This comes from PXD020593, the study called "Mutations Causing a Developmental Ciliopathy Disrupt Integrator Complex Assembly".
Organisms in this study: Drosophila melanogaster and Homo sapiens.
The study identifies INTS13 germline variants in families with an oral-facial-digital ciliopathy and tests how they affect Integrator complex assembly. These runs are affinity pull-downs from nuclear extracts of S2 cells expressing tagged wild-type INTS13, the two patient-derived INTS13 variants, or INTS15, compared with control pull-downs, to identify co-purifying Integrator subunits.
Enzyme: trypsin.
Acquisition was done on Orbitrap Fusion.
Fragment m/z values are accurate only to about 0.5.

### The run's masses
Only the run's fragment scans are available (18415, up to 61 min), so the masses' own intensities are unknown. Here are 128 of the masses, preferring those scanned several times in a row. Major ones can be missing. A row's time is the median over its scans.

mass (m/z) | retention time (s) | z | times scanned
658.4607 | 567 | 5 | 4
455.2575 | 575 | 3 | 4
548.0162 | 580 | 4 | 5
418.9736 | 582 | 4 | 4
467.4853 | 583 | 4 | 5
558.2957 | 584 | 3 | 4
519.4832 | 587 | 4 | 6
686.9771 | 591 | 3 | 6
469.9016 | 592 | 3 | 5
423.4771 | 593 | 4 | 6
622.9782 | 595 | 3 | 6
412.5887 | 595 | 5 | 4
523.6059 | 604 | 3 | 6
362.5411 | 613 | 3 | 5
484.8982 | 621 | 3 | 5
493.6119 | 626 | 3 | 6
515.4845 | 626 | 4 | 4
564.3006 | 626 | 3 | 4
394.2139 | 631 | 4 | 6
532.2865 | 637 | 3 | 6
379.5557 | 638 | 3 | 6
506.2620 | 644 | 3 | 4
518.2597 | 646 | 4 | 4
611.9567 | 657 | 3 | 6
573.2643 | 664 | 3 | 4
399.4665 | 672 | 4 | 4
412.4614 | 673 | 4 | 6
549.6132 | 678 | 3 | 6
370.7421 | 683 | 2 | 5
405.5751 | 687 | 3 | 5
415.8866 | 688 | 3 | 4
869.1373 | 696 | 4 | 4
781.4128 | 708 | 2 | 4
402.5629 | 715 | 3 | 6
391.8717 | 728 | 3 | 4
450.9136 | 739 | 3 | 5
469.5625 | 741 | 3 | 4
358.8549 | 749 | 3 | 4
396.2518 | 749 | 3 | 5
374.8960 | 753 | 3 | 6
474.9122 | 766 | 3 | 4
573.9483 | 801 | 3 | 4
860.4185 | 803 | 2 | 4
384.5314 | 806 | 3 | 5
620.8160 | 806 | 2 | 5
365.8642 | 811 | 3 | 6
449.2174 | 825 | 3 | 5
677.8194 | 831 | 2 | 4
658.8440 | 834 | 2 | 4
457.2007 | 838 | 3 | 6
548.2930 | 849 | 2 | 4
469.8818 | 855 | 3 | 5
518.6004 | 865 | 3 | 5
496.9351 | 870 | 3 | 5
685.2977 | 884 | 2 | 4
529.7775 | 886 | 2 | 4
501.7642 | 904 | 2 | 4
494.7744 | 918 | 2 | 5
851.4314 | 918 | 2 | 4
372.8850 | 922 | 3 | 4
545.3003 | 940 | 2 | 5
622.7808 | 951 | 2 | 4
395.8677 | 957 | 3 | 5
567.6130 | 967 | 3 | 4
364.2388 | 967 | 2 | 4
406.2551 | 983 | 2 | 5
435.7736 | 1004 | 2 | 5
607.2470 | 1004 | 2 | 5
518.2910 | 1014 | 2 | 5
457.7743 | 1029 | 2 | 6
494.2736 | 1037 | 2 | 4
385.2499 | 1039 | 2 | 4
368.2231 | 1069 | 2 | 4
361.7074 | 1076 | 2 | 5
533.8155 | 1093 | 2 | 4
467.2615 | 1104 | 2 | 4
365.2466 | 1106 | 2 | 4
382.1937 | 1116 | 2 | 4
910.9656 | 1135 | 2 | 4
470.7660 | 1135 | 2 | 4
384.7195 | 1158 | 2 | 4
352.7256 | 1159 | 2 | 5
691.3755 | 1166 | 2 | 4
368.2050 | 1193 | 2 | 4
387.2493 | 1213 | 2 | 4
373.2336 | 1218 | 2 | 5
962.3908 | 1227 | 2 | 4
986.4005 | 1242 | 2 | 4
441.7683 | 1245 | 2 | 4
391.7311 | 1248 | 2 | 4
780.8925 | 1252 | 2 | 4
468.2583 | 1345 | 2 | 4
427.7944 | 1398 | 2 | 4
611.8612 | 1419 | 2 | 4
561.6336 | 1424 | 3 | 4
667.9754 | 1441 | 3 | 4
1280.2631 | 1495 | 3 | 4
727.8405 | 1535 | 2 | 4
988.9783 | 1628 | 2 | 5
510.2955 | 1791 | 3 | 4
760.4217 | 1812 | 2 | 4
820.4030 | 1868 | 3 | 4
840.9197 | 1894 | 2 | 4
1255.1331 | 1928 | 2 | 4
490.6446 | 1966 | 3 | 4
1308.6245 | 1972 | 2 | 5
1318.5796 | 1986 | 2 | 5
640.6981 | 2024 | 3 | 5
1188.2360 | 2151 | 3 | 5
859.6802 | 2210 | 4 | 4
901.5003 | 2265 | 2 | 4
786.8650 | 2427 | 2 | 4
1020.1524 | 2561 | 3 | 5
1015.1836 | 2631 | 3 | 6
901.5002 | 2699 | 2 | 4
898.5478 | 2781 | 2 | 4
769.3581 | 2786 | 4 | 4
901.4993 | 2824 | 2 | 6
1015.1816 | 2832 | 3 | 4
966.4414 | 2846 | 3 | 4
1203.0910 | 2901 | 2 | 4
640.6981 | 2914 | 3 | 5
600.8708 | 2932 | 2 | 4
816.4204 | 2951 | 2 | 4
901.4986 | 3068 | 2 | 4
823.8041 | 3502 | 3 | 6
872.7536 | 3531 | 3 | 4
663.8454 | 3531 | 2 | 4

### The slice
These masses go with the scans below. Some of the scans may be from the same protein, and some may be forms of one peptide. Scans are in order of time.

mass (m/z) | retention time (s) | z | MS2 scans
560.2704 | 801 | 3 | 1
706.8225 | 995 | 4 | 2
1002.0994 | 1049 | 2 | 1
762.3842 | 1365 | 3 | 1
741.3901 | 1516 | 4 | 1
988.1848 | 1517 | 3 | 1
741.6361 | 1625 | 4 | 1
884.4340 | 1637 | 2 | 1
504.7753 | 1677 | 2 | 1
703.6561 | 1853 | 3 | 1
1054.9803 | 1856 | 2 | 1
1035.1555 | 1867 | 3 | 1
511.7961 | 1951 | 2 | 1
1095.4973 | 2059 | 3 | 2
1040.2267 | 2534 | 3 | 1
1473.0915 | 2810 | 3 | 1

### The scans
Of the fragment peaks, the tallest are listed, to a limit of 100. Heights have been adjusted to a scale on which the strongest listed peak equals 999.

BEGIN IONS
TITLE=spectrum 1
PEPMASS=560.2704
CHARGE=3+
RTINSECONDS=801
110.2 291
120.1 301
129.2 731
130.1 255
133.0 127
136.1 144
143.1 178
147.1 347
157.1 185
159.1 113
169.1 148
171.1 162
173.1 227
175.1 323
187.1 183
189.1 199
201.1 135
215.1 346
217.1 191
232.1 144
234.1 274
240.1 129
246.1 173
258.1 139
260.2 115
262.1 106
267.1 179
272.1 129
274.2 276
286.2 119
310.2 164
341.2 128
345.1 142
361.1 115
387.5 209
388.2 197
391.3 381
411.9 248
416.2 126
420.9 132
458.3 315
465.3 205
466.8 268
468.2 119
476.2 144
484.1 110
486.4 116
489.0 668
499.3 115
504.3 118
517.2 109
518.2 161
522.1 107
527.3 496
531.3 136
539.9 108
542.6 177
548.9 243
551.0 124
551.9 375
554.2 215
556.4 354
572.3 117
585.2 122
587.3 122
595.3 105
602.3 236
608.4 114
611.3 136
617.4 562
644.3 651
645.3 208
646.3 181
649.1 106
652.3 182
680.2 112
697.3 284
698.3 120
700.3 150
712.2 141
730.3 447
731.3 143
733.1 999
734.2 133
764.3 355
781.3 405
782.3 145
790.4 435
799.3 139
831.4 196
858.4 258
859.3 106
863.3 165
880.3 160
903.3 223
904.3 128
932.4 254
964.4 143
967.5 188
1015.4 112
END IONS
Call: VDAC(+57.02)HESVHGEIGLR, 0.99
From: U4/U6 small nuclear ribonucleoprotein Prp31 (Prp31, Q9VUM1)
Peak assignments: 175.1 is y(1) | 345.1 is y(3) | 458.3 is y(4) | 587.3 is y(5) | 644.3 is y(6) | 391.3 is y(7)^2 | 967.5 is y(9) | 548.9 is y(10)^2 | 617.4 is y(11)^2 | 697.3 is y(12)^2 | 733.1 is y(13)^2 | 489.0 is y(13)^3 | 790.4 is y(14)^2 | 527.3 is y(14)^3 | 215.1 is b(2) | 286.2 is b(3) | 712.2 is b(6) | 799.3 is b(7) | 518.2 is b(9)^2 | 611.3 is b(11)^2 | 157.1 is y(1)-H2O | 187.1 is a(2) | 258.1 is a(3) | 645.3 is y(6) iso1

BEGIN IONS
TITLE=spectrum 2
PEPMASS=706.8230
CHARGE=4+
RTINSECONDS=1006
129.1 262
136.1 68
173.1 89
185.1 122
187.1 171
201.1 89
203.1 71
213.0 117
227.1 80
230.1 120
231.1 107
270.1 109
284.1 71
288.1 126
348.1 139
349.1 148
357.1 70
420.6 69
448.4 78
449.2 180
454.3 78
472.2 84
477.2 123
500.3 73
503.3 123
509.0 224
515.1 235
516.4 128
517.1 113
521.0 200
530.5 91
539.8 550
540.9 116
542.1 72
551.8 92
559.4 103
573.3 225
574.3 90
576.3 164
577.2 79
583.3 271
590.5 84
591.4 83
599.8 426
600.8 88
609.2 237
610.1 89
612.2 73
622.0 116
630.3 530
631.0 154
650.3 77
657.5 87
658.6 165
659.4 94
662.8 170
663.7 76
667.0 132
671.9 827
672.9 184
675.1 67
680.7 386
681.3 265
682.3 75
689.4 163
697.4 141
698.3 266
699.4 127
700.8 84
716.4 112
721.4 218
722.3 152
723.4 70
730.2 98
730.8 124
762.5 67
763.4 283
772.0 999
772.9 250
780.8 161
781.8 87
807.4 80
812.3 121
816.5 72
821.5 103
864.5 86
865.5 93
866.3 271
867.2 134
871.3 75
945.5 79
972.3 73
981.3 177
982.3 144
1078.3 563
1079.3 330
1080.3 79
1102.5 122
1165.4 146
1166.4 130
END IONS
Call: NNHHGHN(+0.98)GYLNTVTVSPDGSLC(+57.02)TSGGK, 0.40; or NN(+0.98)HHGHNGYLNTVTVSPDGSLC(+57.02)TSGGK, 0.35; or N(+0.98)NHHGHNGYLNTVTVSPDGSLC(+57.02)TSGGK, 0.15
The fragments leave the site open.
From: Small ribosomal subunit protein RACK1 (Rack1, O18640)
Peak assignments under the best match: 348.1 is y(4) | 449.2 is y(5) | 609.2 is y(6) | 722.3 is y(7) | 866.3 is y(9) | 981.3 is y(10) | 1078.3 is y(11) | 539.8 is y(11)^2 | 1165.4 is y(12) | 573.3 is b(10)^2 | 630.3 is b(11)^2 | 680.7 is b(12)^2 | 730.2 is b(13)^2 | 780.8 is b(14)^2 | 721.4 is b(13)-H2O^2 | 772.0 is b(14)-H2O^2 | 201.1 is a(2) | 349.1 is b(3)-NH3 or b(6)^2 | 136.1 is immonium Y | 610.1 is y(6) iso1 | 723.4 is y(7) iso1 | 867.2 is y(9) iso1 | 1079.3 is y(11) iso1 | 1166.4 is y(12) iso1

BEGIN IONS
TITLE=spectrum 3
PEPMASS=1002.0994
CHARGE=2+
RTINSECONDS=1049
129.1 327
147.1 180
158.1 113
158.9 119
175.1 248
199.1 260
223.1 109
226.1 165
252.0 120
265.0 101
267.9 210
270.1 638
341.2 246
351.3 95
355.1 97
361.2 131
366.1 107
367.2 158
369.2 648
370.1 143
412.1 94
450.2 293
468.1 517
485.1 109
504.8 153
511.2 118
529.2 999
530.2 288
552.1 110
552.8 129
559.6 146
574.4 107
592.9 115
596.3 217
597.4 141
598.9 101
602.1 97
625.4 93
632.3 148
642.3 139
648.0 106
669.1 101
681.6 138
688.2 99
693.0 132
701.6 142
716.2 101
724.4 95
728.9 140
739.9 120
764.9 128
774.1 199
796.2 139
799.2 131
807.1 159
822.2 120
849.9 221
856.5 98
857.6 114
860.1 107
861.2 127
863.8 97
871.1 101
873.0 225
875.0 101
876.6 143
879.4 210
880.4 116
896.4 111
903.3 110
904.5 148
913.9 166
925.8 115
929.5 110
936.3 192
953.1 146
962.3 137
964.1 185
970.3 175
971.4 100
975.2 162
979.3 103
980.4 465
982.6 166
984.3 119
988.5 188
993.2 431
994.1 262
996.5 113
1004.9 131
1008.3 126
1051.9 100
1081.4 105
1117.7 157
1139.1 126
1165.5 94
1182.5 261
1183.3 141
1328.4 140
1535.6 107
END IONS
Call: TPAVVKPKPPSATSIPATLK, 0.99
From: Pre-mRNA-processing factor 19 (Prp19, Q7KLW9)
Peak assignments: 147.1 is y(1) | 361.2 is y(3) | 529.2 is y(5) | 642.3 is y(6) | 988.5 is y(10) | 199.1 is b(2) | 270.1 is b(3) | 369.2 is b(4) | 468.1 is b(5) | 596.3 is b(6) | 129.1 is y(1)-H2O | 252.0 is b(3)-H2O | 450.2 is b(5)-H2O | 341.2 is a(4) | 993.2 is prec-H2O^2 | 370.1 is b(4) iso1 | 530.2 is y(5) iso1

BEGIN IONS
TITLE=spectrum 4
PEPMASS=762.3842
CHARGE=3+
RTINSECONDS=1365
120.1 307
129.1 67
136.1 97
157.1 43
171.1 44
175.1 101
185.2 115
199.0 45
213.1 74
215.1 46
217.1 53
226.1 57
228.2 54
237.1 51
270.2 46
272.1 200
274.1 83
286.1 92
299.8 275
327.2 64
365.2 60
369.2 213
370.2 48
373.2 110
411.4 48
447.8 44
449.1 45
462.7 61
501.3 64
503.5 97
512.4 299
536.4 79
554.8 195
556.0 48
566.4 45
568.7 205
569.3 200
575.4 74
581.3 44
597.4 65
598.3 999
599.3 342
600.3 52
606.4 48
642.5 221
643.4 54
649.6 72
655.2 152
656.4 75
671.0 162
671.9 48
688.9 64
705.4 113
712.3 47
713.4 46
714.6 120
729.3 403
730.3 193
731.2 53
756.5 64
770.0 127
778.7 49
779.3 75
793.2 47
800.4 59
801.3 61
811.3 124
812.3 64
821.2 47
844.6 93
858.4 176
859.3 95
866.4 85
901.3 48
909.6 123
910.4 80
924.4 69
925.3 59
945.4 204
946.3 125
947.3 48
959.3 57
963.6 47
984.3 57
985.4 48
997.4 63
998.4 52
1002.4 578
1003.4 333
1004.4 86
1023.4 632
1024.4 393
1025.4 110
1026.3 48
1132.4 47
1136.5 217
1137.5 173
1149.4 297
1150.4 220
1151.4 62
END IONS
Call: VLRPPGGGSSDIFGSEMPQTPR, 0.99
From: Microtubule-associated protein Jupiter (Jupiter, Q9I7K0)
Peak assignments: 175.1 is y(1) | 272.1 is y(2) | 373.2 is y(3) | 501.3 is y(4) | 598.3 is y(5) | 299.8 is y(5)^2 | 729.3 is y(6) | 858.4 is y(7) | 945.4 is y(8) | 1002.4 is y(9) | 1149.4 is y(10) | 213.1 is b(2) | 369.2 is b(3) | 1023.4 is b(11) | 512.4 is b(11)^2 | 1136.5 is b(12) | 568.7 is b(12)^2 | 642.5 is b(13)^2 | 671.0 is b(14)^2 | 714.6 is b(15)^2 | 844.6 is b(17)^2 | 157.1 is y(1)-H2O | 712.3 is y(6)-NH3 | 705.4 is b(15)-H2O^2 | 770.0 is b(16)-H2O^2 | 185.2 is b(3)^2 or a(2) | 120.1 is immonium F | 370.2 is b(3) iso1 | 599.3 is y(5) iso1 | 730.3 is y(6) iso1 | 859.3 is y(7) iso1 | 946.3 is y(8) iso1 | 1003.4 is y(9) iso1 | 1024.4 is b(11) iso1 | 1137.5 is b(12) iso1 | 1150.4 is y(10) iso1

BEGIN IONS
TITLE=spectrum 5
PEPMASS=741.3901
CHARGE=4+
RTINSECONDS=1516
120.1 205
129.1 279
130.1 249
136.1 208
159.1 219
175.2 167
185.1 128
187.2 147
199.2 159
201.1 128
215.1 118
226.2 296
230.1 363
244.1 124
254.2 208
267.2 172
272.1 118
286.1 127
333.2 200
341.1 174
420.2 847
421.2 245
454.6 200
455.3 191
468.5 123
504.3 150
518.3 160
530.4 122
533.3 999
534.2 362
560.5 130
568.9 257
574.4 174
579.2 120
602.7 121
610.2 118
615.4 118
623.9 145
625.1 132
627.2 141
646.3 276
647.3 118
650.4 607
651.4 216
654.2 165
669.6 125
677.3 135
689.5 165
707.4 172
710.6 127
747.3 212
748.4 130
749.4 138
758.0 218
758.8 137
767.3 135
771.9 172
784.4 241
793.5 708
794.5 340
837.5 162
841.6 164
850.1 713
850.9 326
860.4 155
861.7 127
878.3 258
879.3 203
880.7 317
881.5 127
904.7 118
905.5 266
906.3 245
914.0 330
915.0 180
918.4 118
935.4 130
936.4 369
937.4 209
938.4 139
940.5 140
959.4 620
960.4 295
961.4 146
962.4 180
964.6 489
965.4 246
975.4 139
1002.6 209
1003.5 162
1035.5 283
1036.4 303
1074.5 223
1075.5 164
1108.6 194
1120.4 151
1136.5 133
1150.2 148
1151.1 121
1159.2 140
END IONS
Call: GTLIGHNGWVTQIATNPKDPDTIISASR, 0.99
From: Small ribosomal subunit protein RACK1 (Rack1, O18640)
Peak assignments: 175.2 is y(1) | 333.2 is y(3) | 420.2 is y(4) | 533.3 is y(5) | 646.3 is y(6) | 747.3 is y(7) | 959.4 is y(9) | 1074.5 is y(10) | 650.4 is y(12)^2 | 758.0 is y(14)^2 | 793.5 is y(15)^2 | 850.1 is y(16)^2 | 914.0 is y(17)^2 | 964.6 is y(18)^2 | 272.1 is b(3) | 579.2 is b(6) | 936.4 is b(9) | 1035.5 is b(10) | 518.3 is b(10)^2 | 1136.5 is b(11) | 568.9 is b(11)^2 | 689.5 is b(13)^2 | 880.7 is b(17)^2 | 1002.6 is b(19)^2 | 1108.6 is b(21)^2 | 1159.2 is b(22)^2 | 918.4 is b(9)-H2O | 421.2 is y(4) iso1 | 534.2 is y(5) iso1 | 647.3 is y(6) iso1 | 748.4 is y(7) iso1 | 937.4 is b(9) iso1 | 960.4 is y(9) iso1 | 1075.5 is y(10) iso1

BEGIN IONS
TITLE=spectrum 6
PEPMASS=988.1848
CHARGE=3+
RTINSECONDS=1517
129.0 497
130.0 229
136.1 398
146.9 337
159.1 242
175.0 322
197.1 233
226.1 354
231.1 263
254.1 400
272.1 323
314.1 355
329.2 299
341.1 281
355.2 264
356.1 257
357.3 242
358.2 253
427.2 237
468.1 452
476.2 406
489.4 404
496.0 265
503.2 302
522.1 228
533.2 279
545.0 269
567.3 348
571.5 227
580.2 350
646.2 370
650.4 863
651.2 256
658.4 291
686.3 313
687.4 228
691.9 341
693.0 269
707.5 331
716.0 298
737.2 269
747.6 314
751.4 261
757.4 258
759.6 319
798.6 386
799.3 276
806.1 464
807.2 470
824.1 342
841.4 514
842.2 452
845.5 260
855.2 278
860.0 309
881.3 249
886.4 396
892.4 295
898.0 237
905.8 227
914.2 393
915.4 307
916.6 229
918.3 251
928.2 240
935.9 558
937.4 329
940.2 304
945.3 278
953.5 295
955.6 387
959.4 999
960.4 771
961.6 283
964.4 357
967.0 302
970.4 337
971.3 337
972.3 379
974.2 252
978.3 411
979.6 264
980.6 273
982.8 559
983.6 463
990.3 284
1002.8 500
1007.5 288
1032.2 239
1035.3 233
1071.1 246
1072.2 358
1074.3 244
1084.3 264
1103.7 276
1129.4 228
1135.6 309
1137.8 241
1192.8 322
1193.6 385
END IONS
The same neutral mass as scan 5, at another charge and at about the same time. The peaks in common include that scan's y(1), y(5), y(6), y(7), y(9), y(10), y(17)^2 and y(18)^2.
Call: GTLIGHNGWVTQIATNPKDPDTIISASR, 0.99
From: Small ribosomal subunit protein RACK1 (Rack1, O18640)
Peak assignments: 175.0 is y(1) | 533.2 is y(5) | 646.2 is y(6) | 747.6 is y(7) | 959.4 is y(9) | 1074.3 is y(10) | 567.3 is y(16)^3 | 914.2 is y(17)^2 | 964.4 is y(18)^2 | 1135.6 is y(21)^2 | 1192.8 is y(22)^2 | 898.0 is y(25)^3 | 272.1 is b(3) | 881.3 is b(17)^2 | 945.3 is b(18)^2 | 1002.8 is b(19)^2 | 845.5 is y(8)-NH3 | 716.0 is b(14)-H2O^2 | 1007.5 is a(10) | 960.4 is y(9) iso1

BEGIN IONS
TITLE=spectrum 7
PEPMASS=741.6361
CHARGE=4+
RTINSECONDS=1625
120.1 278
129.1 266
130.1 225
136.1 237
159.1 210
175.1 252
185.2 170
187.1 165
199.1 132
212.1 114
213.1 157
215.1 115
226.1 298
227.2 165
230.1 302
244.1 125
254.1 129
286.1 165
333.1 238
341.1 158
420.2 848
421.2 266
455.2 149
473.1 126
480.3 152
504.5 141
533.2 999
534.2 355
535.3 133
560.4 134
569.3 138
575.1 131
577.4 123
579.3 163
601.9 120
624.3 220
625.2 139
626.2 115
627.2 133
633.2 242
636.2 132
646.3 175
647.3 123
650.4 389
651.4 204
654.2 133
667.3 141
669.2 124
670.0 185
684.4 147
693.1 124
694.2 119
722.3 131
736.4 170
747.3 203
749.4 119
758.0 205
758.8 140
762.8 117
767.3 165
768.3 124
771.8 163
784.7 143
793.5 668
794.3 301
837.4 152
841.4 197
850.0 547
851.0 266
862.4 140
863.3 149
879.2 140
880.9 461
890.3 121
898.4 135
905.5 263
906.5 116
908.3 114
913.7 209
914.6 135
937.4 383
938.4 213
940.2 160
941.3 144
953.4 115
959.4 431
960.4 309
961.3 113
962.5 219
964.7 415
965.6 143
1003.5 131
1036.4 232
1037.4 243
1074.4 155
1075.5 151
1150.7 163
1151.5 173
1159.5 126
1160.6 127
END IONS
Against scan 6, this peptide measures about 0.98 Da heavier. Recurring here: scan 6's y(1), y(5), y(6), y(9), y(10) and y(18)^2.
Call: GTLIGHN(+0.98)GWVTQIATNPKDPDTIISASR, 0.95
From: Small ribosomal subunit protein RACK1 (Rack1, O18640)
Peak assignments: 175.1 is y(1) | 333.1 is y(3) | 420.2 is y(4) | 533.2 is y(5) | 646.3 is y(6) | 862.4 is y(8) | 959.4 is y(9) | 1074.4 is y(10) | 650.4 is y(12)^2 | 758.0 is y(14)^2 | 793.5 is y(15)^2 | 850.0 is y(16)^2 | 964.7 is y(18)^2 | 579.3 is b(6) | 937.4 is b(9) | 1036.4 is b(10) | 569.3 is b(11)^2 | 633.2 is b(12)^2 | 1159.5 is b(22)^2 | 244.1 is a(3) or y(2)-H2O | 421.2 is y(4) iso1 | 534.2 is y(5) iso1 | 938.4 is b(9) iso1 | 960.4 is y(9) iso1

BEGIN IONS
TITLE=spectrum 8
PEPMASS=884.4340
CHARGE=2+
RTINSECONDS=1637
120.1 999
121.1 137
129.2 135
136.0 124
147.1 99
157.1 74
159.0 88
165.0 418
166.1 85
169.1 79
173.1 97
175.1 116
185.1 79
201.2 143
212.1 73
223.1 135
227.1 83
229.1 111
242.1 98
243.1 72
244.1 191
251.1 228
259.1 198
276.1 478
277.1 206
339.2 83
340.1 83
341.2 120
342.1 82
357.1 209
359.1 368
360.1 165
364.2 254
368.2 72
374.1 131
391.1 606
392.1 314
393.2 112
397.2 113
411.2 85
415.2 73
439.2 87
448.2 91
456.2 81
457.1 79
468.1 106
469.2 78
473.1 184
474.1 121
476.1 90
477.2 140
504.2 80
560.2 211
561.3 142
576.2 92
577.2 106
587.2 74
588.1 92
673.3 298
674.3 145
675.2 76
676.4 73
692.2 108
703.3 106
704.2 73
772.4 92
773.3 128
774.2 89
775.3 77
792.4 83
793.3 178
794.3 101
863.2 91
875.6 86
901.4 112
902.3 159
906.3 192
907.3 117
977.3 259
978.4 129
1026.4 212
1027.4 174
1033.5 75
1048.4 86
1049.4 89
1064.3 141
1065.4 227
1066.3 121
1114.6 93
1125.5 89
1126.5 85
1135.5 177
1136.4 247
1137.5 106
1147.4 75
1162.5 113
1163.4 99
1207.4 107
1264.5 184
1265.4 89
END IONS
Call: SYLLENAALTDEIC(+57.02)R, 0.99
From: IP09871p (Dmel\CG31111, Q8IMU0)
Peak assignments: 175.1 is y(1) | 448.2 is y(3) | 577.2 is y(4) | 692.2 is y(5) | 793.3 is y(6) | 906.3 is y(7) | 977.3 is y(8) | 1048.4 is y(9) | 1162.5 is y(10) | 251.1 is b(2) | 364.2 is b(3) | 477.2 is b(4) | 157.1 is y(1)-H2O | 560.2 is y(4)-NH3 | 703.3 is b(6)-NH3 | 773.3 is b(7)-H2O | 223.1 is a(2) | 875.6 is prec-H2O^2 | 136.0 is immonium Y | 794.3 is y(6) iso1 | 907.3 is y(7) iso1 | 978.4 is y(8) iso1 | 1163.4 is y(10) iso1

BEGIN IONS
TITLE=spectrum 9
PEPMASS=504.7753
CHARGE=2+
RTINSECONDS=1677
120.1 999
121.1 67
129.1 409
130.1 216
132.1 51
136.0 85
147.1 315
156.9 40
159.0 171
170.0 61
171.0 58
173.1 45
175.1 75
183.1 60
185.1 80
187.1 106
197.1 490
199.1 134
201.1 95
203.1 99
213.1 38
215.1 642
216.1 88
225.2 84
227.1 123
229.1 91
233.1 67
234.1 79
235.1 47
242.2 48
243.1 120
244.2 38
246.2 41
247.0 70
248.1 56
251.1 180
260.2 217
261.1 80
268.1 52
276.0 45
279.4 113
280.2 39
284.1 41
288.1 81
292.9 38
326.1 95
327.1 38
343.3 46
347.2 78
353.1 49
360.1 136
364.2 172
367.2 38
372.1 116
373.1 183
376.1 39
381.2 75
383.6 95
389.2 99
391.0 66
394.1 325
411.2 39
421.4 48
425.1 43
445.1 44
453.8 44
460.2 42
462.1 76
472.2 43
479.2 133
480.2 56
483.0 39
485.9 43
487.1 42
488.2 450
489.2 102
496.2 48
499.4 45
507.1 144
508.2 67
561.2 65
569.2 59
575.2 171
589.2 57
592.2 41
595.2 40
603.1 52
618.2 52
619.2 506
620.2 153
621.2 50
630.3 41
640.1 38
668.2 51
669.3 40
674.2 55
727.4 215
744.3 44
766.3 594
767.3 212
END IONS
Call: EIFMDIIK, 0.99
From: Gamma-tubulin complex component 4 homolog (Grip75, Q9VKU7)
Peak assignments: 147.1 is y(1) | 260.2 is y(2) | 488.2 is y(4) | 619.2 is y(5) | 766.3 is y(6) | 383.6 is y(6)^2 | 243.1 is b(2) | 129.1 is y(1)-H2O | 372.1 is b(3)-H2O | 618.2 is b(5)-H2O | 215.1 is a(2) | 373.1 is y(3) or b(3)-NH3 | 120.1 is immonium F | 489.2 is y(4) iso1 | 620.2 is y(5) iso1 | 767.3 is y(6) iso1

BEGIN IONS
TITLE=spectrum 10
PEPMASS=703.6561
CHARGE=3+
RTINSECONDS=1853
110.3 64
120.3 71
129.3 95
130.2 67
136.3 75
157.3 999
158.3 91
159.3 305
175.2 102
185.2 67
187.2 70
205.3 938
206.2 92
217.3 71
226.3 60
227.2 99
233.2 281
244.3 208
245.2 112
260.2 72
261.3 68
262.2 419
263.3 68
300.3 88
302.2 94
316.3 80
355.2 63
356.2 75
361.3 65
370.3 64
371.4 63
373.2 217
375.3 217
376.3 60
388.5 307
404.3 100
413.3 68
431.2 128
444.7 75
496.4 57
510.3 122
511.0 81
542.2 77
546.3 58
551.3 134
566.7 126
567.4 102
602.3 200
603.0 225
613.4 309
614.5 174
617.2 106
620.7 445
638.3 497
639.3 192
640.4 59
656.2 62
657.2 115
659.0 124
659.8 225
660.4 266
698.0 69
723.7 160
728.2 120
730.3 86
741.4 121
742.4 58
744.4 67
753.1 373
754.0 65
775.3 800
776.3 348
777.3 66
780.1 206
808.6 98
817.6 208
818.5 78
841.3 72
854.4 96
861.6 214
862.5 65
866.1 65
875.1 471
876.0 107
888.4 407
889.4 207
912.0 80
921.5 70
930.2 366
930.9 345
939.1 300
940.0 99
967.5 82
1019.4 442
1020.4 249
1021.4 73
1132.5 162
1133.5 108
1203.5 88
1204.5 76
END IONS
Call: TMQDEWDALMIHSFTQR, 0.99
From: Pre-mRNA-processing factor 19 (Prp19, Q7KLW9)
Peak assignments: 404.3 is y(3) | 551.3 is y(4) | 638.3 is y(5) | 775.3 is y(6) | 388.5 is y(6)^2 | 888.4 is y(7) | 444.7 is y(7)^2 | 1019.4 is y(8) | 510.3 is y(8)^2 | 1132.5 is y(9) | 566.7 is y(9)^2 | 1203.5 is y(10) | 659.8 is y(11)^2 | 753.1 is y(12)^2 | 817.6 is y(13)^2 | 875.1 is y(14)^2 | 939.1 is y(15)^2 | 361.3 is b(3) | 780.1 is b(13)^2 | 602.3 is y(10)^2 or b(10)-H2O^2 | 639.3 is y(5) iso1 | 776.3 is y(6) iso1 | 889.4 is y(7) iso1 | 1020.4 is y(8) iso1 | 1133.5 is y(9) iso1 | 1204.5 is y(10) iso1

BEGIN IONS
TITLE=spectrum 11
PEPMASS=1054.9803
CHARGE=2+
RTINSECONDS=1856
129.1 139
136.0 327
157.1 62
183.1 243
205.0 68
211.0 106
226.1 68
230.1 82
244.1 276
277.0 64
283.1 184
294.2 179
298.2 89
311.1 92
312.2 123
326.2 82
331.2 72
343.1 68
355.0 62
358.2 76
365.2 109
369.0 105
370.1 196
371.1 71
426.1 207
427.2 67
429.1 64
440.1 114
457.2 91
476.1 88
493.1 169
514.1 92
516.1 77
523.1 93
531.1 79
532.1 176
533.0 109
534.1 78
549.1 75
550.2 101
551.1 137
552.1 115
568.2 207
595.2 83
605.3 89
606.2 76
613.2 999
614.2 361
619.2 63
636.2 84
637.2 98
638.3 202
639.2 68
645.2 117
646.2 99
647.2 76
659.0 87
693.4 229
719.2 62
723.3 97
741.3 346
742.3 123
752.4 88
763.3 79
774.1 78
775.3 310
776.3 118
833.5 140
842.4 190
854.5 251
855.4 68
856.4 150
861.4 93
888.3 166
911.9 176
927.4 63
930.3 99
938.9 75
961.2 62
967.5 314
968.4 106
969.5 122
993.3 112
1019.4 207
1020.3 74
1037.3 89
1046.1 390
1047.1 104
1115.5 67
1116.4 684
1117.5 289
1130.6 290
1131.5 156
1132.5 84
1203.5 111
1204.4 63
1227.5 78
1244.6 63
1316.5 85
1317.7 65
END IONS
Same neutral mass as scan 10, in a different charge state and at about the same time. The peaks in common include that scan's y(4), y(5), y(6), y(8) and y(15)^2.
Call: TMQDEWDALMIHSFTQR, 0.99
From: Pre-mRNA-processing factor 19 (Prp19, Q7KLW9)
Peak assignments: 551.1 is y(4) | 638.3 is y(5) | 775.3 is y(6) | 1019.4 is y(8) | 938.9 is y(15)^2 | 476.1 is b(4) | 605.3 is b(5) | 157.1 is y(1)-H2O | 1115.5 is y(9)-NH3 | 343.1 is b(3)-H2O | 774.1 is b(6)-NH3 | 1316.5 is b(11)-H2O | 205.0 is a(2) | 763.3 is a(6) | 888.3 is y(7) or b(7)-H2O | 1203.5 is y(10) or b(10)-H2O | 1046.1 is prec-H2O^2 | 639.2 is y(5) iso1 | 776.3 is y(6) iso1 | 1020.3 is y(8) iso1 | 1317.7 is b(11)-H2O iso1

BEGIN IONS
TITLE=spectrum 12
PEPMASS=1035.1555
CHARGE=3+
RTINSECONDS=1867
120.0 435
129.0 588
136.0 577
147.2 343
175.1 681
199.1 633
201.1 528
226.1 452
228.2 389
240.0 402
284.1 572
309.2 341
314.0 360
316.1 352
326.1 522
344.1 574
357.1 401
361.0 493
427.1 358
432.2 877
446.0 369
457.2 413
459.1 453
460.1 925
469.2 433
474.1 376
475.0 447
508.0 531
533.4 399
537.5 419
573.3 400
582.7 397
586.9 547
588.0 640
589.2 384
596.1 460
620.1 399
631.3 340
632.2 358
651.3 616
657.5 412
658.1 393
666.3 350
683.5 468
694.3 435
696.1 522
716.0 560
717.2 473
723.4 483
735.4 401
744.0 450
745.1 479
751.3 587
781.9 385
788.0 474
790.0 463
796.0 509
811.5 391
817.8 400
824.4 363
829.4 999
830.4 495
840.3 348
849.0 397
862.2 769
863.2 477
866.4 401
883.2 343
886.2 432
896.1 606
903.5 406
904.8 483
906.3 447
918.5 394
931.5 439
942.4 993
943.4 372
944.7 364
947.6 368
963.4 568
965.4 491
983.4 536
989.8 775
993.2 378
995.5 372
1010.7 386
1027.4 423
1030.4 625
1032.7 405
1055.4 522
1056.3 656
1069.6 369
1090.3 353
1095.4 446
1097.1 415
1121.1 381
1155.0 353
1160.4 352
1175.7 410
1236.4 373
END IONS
Call: no reliable match

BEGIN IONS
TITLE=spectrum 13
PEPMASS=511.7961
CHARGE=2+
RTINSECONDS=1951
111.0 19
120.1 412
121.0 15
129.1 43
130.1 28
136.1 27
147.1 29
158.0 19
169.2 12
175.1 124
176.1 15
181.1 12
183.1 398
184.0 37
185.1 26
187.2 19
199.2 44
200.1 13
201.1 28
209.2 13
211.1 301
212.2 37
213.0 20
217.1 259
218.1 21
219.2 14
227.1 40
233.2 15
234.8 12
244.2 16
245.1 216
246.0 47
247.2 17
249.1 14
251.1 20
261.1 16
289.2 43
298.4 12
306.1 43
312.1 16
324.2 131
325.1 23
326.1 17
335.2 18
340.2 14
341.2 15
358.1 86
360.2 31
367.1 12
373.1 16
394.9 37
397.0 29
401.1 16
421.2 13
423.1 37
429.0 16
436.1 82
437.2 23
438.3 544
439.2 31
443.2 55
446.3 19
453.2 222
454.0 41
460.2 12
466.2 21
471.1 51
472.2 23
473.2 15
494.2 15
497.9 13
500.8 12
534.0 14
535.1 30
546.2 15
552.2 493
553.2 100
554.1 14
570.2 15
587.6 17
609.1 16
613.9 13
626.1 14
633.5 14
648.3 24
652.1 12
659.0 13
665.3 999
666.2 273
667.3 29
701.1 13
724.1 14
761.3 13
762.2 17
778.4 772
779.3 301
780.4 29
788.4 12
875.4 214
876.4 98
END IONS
Call: FPLLVFMR, 0.99
From: Gamma-tubulin complex component 4 homolog (Grip75, Q9VKU7)
Peak assignments: 175.1 is y(1) | 306.1 is y(2) | 453.2 is y(3) | 552.2 is y(4) | 665.3 is y(5) | 778.4 is y(6) | 875.4 is y(7) | 438.3 is y(7)^2 | 245.1 is b(2) | 358.1 is b(3) | 471.1 is b(4) | 436.1 is y(3)-NH3 | 535.1 is y(4)-NH3 | 648.3 is y(5)-NH3 | 227.1 is b(2)-H2O | 217.1 is a(2) | 443.2 is a(4) | 437.2 is y(3)-NH3 iso1 | 454.0 is y(3) iso1 | 553.2 is y(4) iso1 | 666.2 is y(5) iso1 | 779.3 is y(6) iso1 | 876.4 is y(7) iso1

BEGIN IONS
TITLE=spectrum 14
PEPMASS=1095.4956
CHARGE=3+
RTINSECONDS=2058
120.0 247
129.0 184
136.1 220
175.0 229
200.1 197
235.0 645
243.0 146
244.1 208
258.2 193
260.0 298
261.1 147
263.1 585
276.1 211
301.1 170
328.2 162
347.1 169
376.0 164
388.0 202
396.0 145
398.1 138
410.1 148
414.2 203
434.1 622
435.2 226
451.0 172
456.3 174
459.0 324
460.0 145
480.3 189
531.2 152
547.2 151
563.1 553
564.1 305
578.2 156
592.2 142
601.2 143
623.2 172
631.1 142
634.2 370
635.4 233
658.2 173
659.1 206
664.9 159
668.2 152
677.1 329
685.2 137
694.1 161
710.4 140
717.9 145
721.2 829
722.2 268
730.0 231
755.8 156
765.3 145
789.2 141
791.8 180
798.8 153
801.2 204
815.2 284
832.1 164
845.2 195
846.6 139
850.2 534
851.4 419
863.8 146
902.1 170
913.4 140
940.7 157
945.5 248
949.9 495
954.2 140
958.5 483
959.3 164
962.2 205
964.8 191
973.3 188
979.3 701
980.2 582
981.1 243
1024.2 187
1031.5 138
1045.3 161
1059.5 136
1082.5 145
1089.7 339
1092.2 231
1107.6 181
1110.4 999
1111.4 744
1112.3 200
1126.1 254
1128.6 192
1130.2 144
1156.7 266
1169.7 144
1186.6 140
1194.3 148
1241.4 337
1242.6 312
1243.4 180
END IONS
Call: DFINGELLAHLYASGDQAQMMEESAESATR, 0.99
From: Dynamin (shi, P27619)
Peak assignments: 175.0 is y(1) | 276.1 is y(2) | 347.1 is y(3) | 434.1 is y(4) | 563.1 is y(5) | 634.2 is y(6) | 721.2 is y(7) | 850.2 is y(8) | 979.3 is y(9) | 1241.4 is y(11) | 949.9 is y(18)^2 | 1031.5 is y(19)^2 | 263.1 is b(2) | 376.0 is b(3) | 547.2 is b(5) | 789.2 is b(7) | 973.3 is b(9) | 958.5 is b(18)^2 | 658.2 is b(6)-H2O | 659.1 is b(6)-NH3 | 235.0 is a(2) | 1082.5 is a(10) | 1110.4 is y(10) or b(10) | 1089.7 is prec-H2O^3 | 120.0 is immonium F | 435.2 is y(4) iso1 | 722.2 is y(7) iso1

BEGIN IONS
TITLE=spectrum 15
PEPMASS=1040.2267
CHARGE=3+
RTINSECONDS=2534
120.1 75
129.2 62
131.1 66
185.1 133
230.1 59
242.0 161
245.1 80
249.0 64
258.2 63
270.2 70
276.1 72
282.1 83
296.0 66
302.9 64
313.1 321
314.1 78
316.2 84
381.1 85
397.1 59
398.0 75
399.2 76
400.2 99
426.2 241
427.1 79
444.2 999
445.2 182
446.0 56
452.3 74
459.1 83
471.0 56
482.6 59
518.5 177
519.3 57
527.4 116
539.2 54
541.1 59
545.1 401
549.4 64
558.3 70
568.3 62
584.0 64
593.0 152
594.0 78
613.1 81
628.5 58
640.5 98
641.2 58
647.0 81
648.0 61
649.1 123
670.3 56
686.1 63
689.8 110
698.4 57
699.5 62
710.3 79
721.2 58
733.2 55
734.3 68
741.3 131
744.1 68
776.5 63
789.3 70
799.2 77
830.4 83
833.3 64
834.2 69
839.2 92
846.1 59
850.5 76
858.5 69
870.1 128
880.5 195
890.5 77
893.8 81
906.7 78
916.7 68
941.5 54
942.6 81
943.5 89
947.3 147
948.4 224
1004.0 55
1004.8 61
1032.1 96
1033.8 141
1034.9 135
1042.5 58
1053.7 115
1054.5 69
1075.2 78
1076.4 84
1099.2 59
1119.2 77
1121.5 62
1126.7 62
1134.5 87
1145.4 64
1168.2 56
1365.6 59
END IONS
Call: LQAILTQATIMIVSVTASTTQGTMLTPAEK, 0.90
From: U4/U6 small nuclear ribonucleoprotein Prp31 (Prp31, Q9VUM1)
Peak assignments: 276.1 is y(2) | 444.2 is y(4) | 545.1 is y(5) | 789.3 is y(7) | 890.5 is y(8) | 947.3 is y(9) | 1033.8 is y(20)^2 | 242.0 is b(2) | 313.1 is b(3) | 426.2 is b(4) | 539.2 is b(5) | 839.2 is b(8) | 1053.7 is b(10) | 593.0 is b(11)^2 | 641.2 is y(6)-NH3 | 296.0 is b(3)-NH3 | 527.4 is b(10)^2 or y(5)-H2O | 445.2 is y(4) iso1 | 1054.5 is b(10) iso1

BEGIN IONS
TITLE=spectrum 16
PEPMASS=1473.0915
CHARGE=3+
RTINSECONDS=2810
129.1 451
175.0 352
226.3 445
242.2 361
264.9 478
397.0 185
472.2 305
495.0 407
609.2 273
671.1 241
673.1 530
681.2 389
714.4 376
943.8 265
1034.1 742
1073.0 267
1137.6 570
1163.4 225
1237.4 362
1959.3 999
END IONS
Call: no confident match

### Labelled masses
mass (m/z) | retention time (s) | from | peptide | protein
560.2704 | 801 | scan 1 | VDAC(+57.02)HESVHGEIGLR | Prp31
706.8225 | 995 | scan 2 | NNHHGHN(+0.98)GYLNTVTVSPDGSLC(+57.02)TSGGK (site uncertain) | Rack1
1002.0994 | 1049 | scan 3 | TPAVVKPKPPSATSIPATLK | Prp19
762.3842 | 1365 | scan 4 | VLRPPGGGSSDIFGSEMPQTPR | Jupiter
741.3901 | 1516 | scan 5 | GTLIGHNGWVTQIATNPKDPDTIISASR | Rack1
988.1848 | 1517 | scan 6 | GTLIGHNGWVTQIATNPKDPDTIISASR | Rack1
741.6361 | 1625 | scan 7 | GTLIGHN(+0.98)GWVTQIATNPKDPDTIISASR | Rack1
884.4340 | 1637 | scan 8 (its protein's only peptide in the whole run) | SYLLENAALTDEIC(+57.02)R | IP09871p (Q8IMU0) (rests on one peptide)
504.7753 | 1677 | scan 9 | EIFMDIIK | Grip75
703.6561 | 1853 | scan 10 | TMQDEWDALMIHSFTQR | Prp19
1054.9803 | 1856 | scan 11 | TMQDEWDALMIHSFTQR | Prp19
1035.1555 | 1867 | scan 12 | not assigned | -
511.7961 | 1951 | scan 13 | FPLLVFMR | Grip75
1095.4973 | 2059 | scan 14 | DFINGELLAHLYASGDQAQMMEESAESATR | shi
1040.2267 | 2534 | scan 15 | LQAILTQATIMIVSVTASTTQGTMLTPAEK | Prp31
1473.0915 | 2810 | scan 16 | not assigned | -

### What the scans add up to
- Scans 1 and 15: 2 peptides of U4/U6 small nuclear ribonucleoprotein Prp31 (Prp31, Q9VUM1). These scans cover residues 163-192 and 313-327 of its 501 residues.
- Scans 2, 5, 6 and 7: 2 peptides of Small ribosomal subunit protein RACK1 (Rack1, O18640). These scans cover residues 9-36 and 187-213 of its 318 residues.
- Scans 3, 10 and 11: 2 peptides of Pre-mRNA-processing factor 19 (Prp19, Q7KLW9). These scans cover residues 57-93 of its 505 residues.
- Scans 9 and 13: 2 peptides of Gamma-tubulin complex component 4 homolog (Grip75, Q9VKU7). These scans cover residues 38-45 and 123-130 of its 650 residues.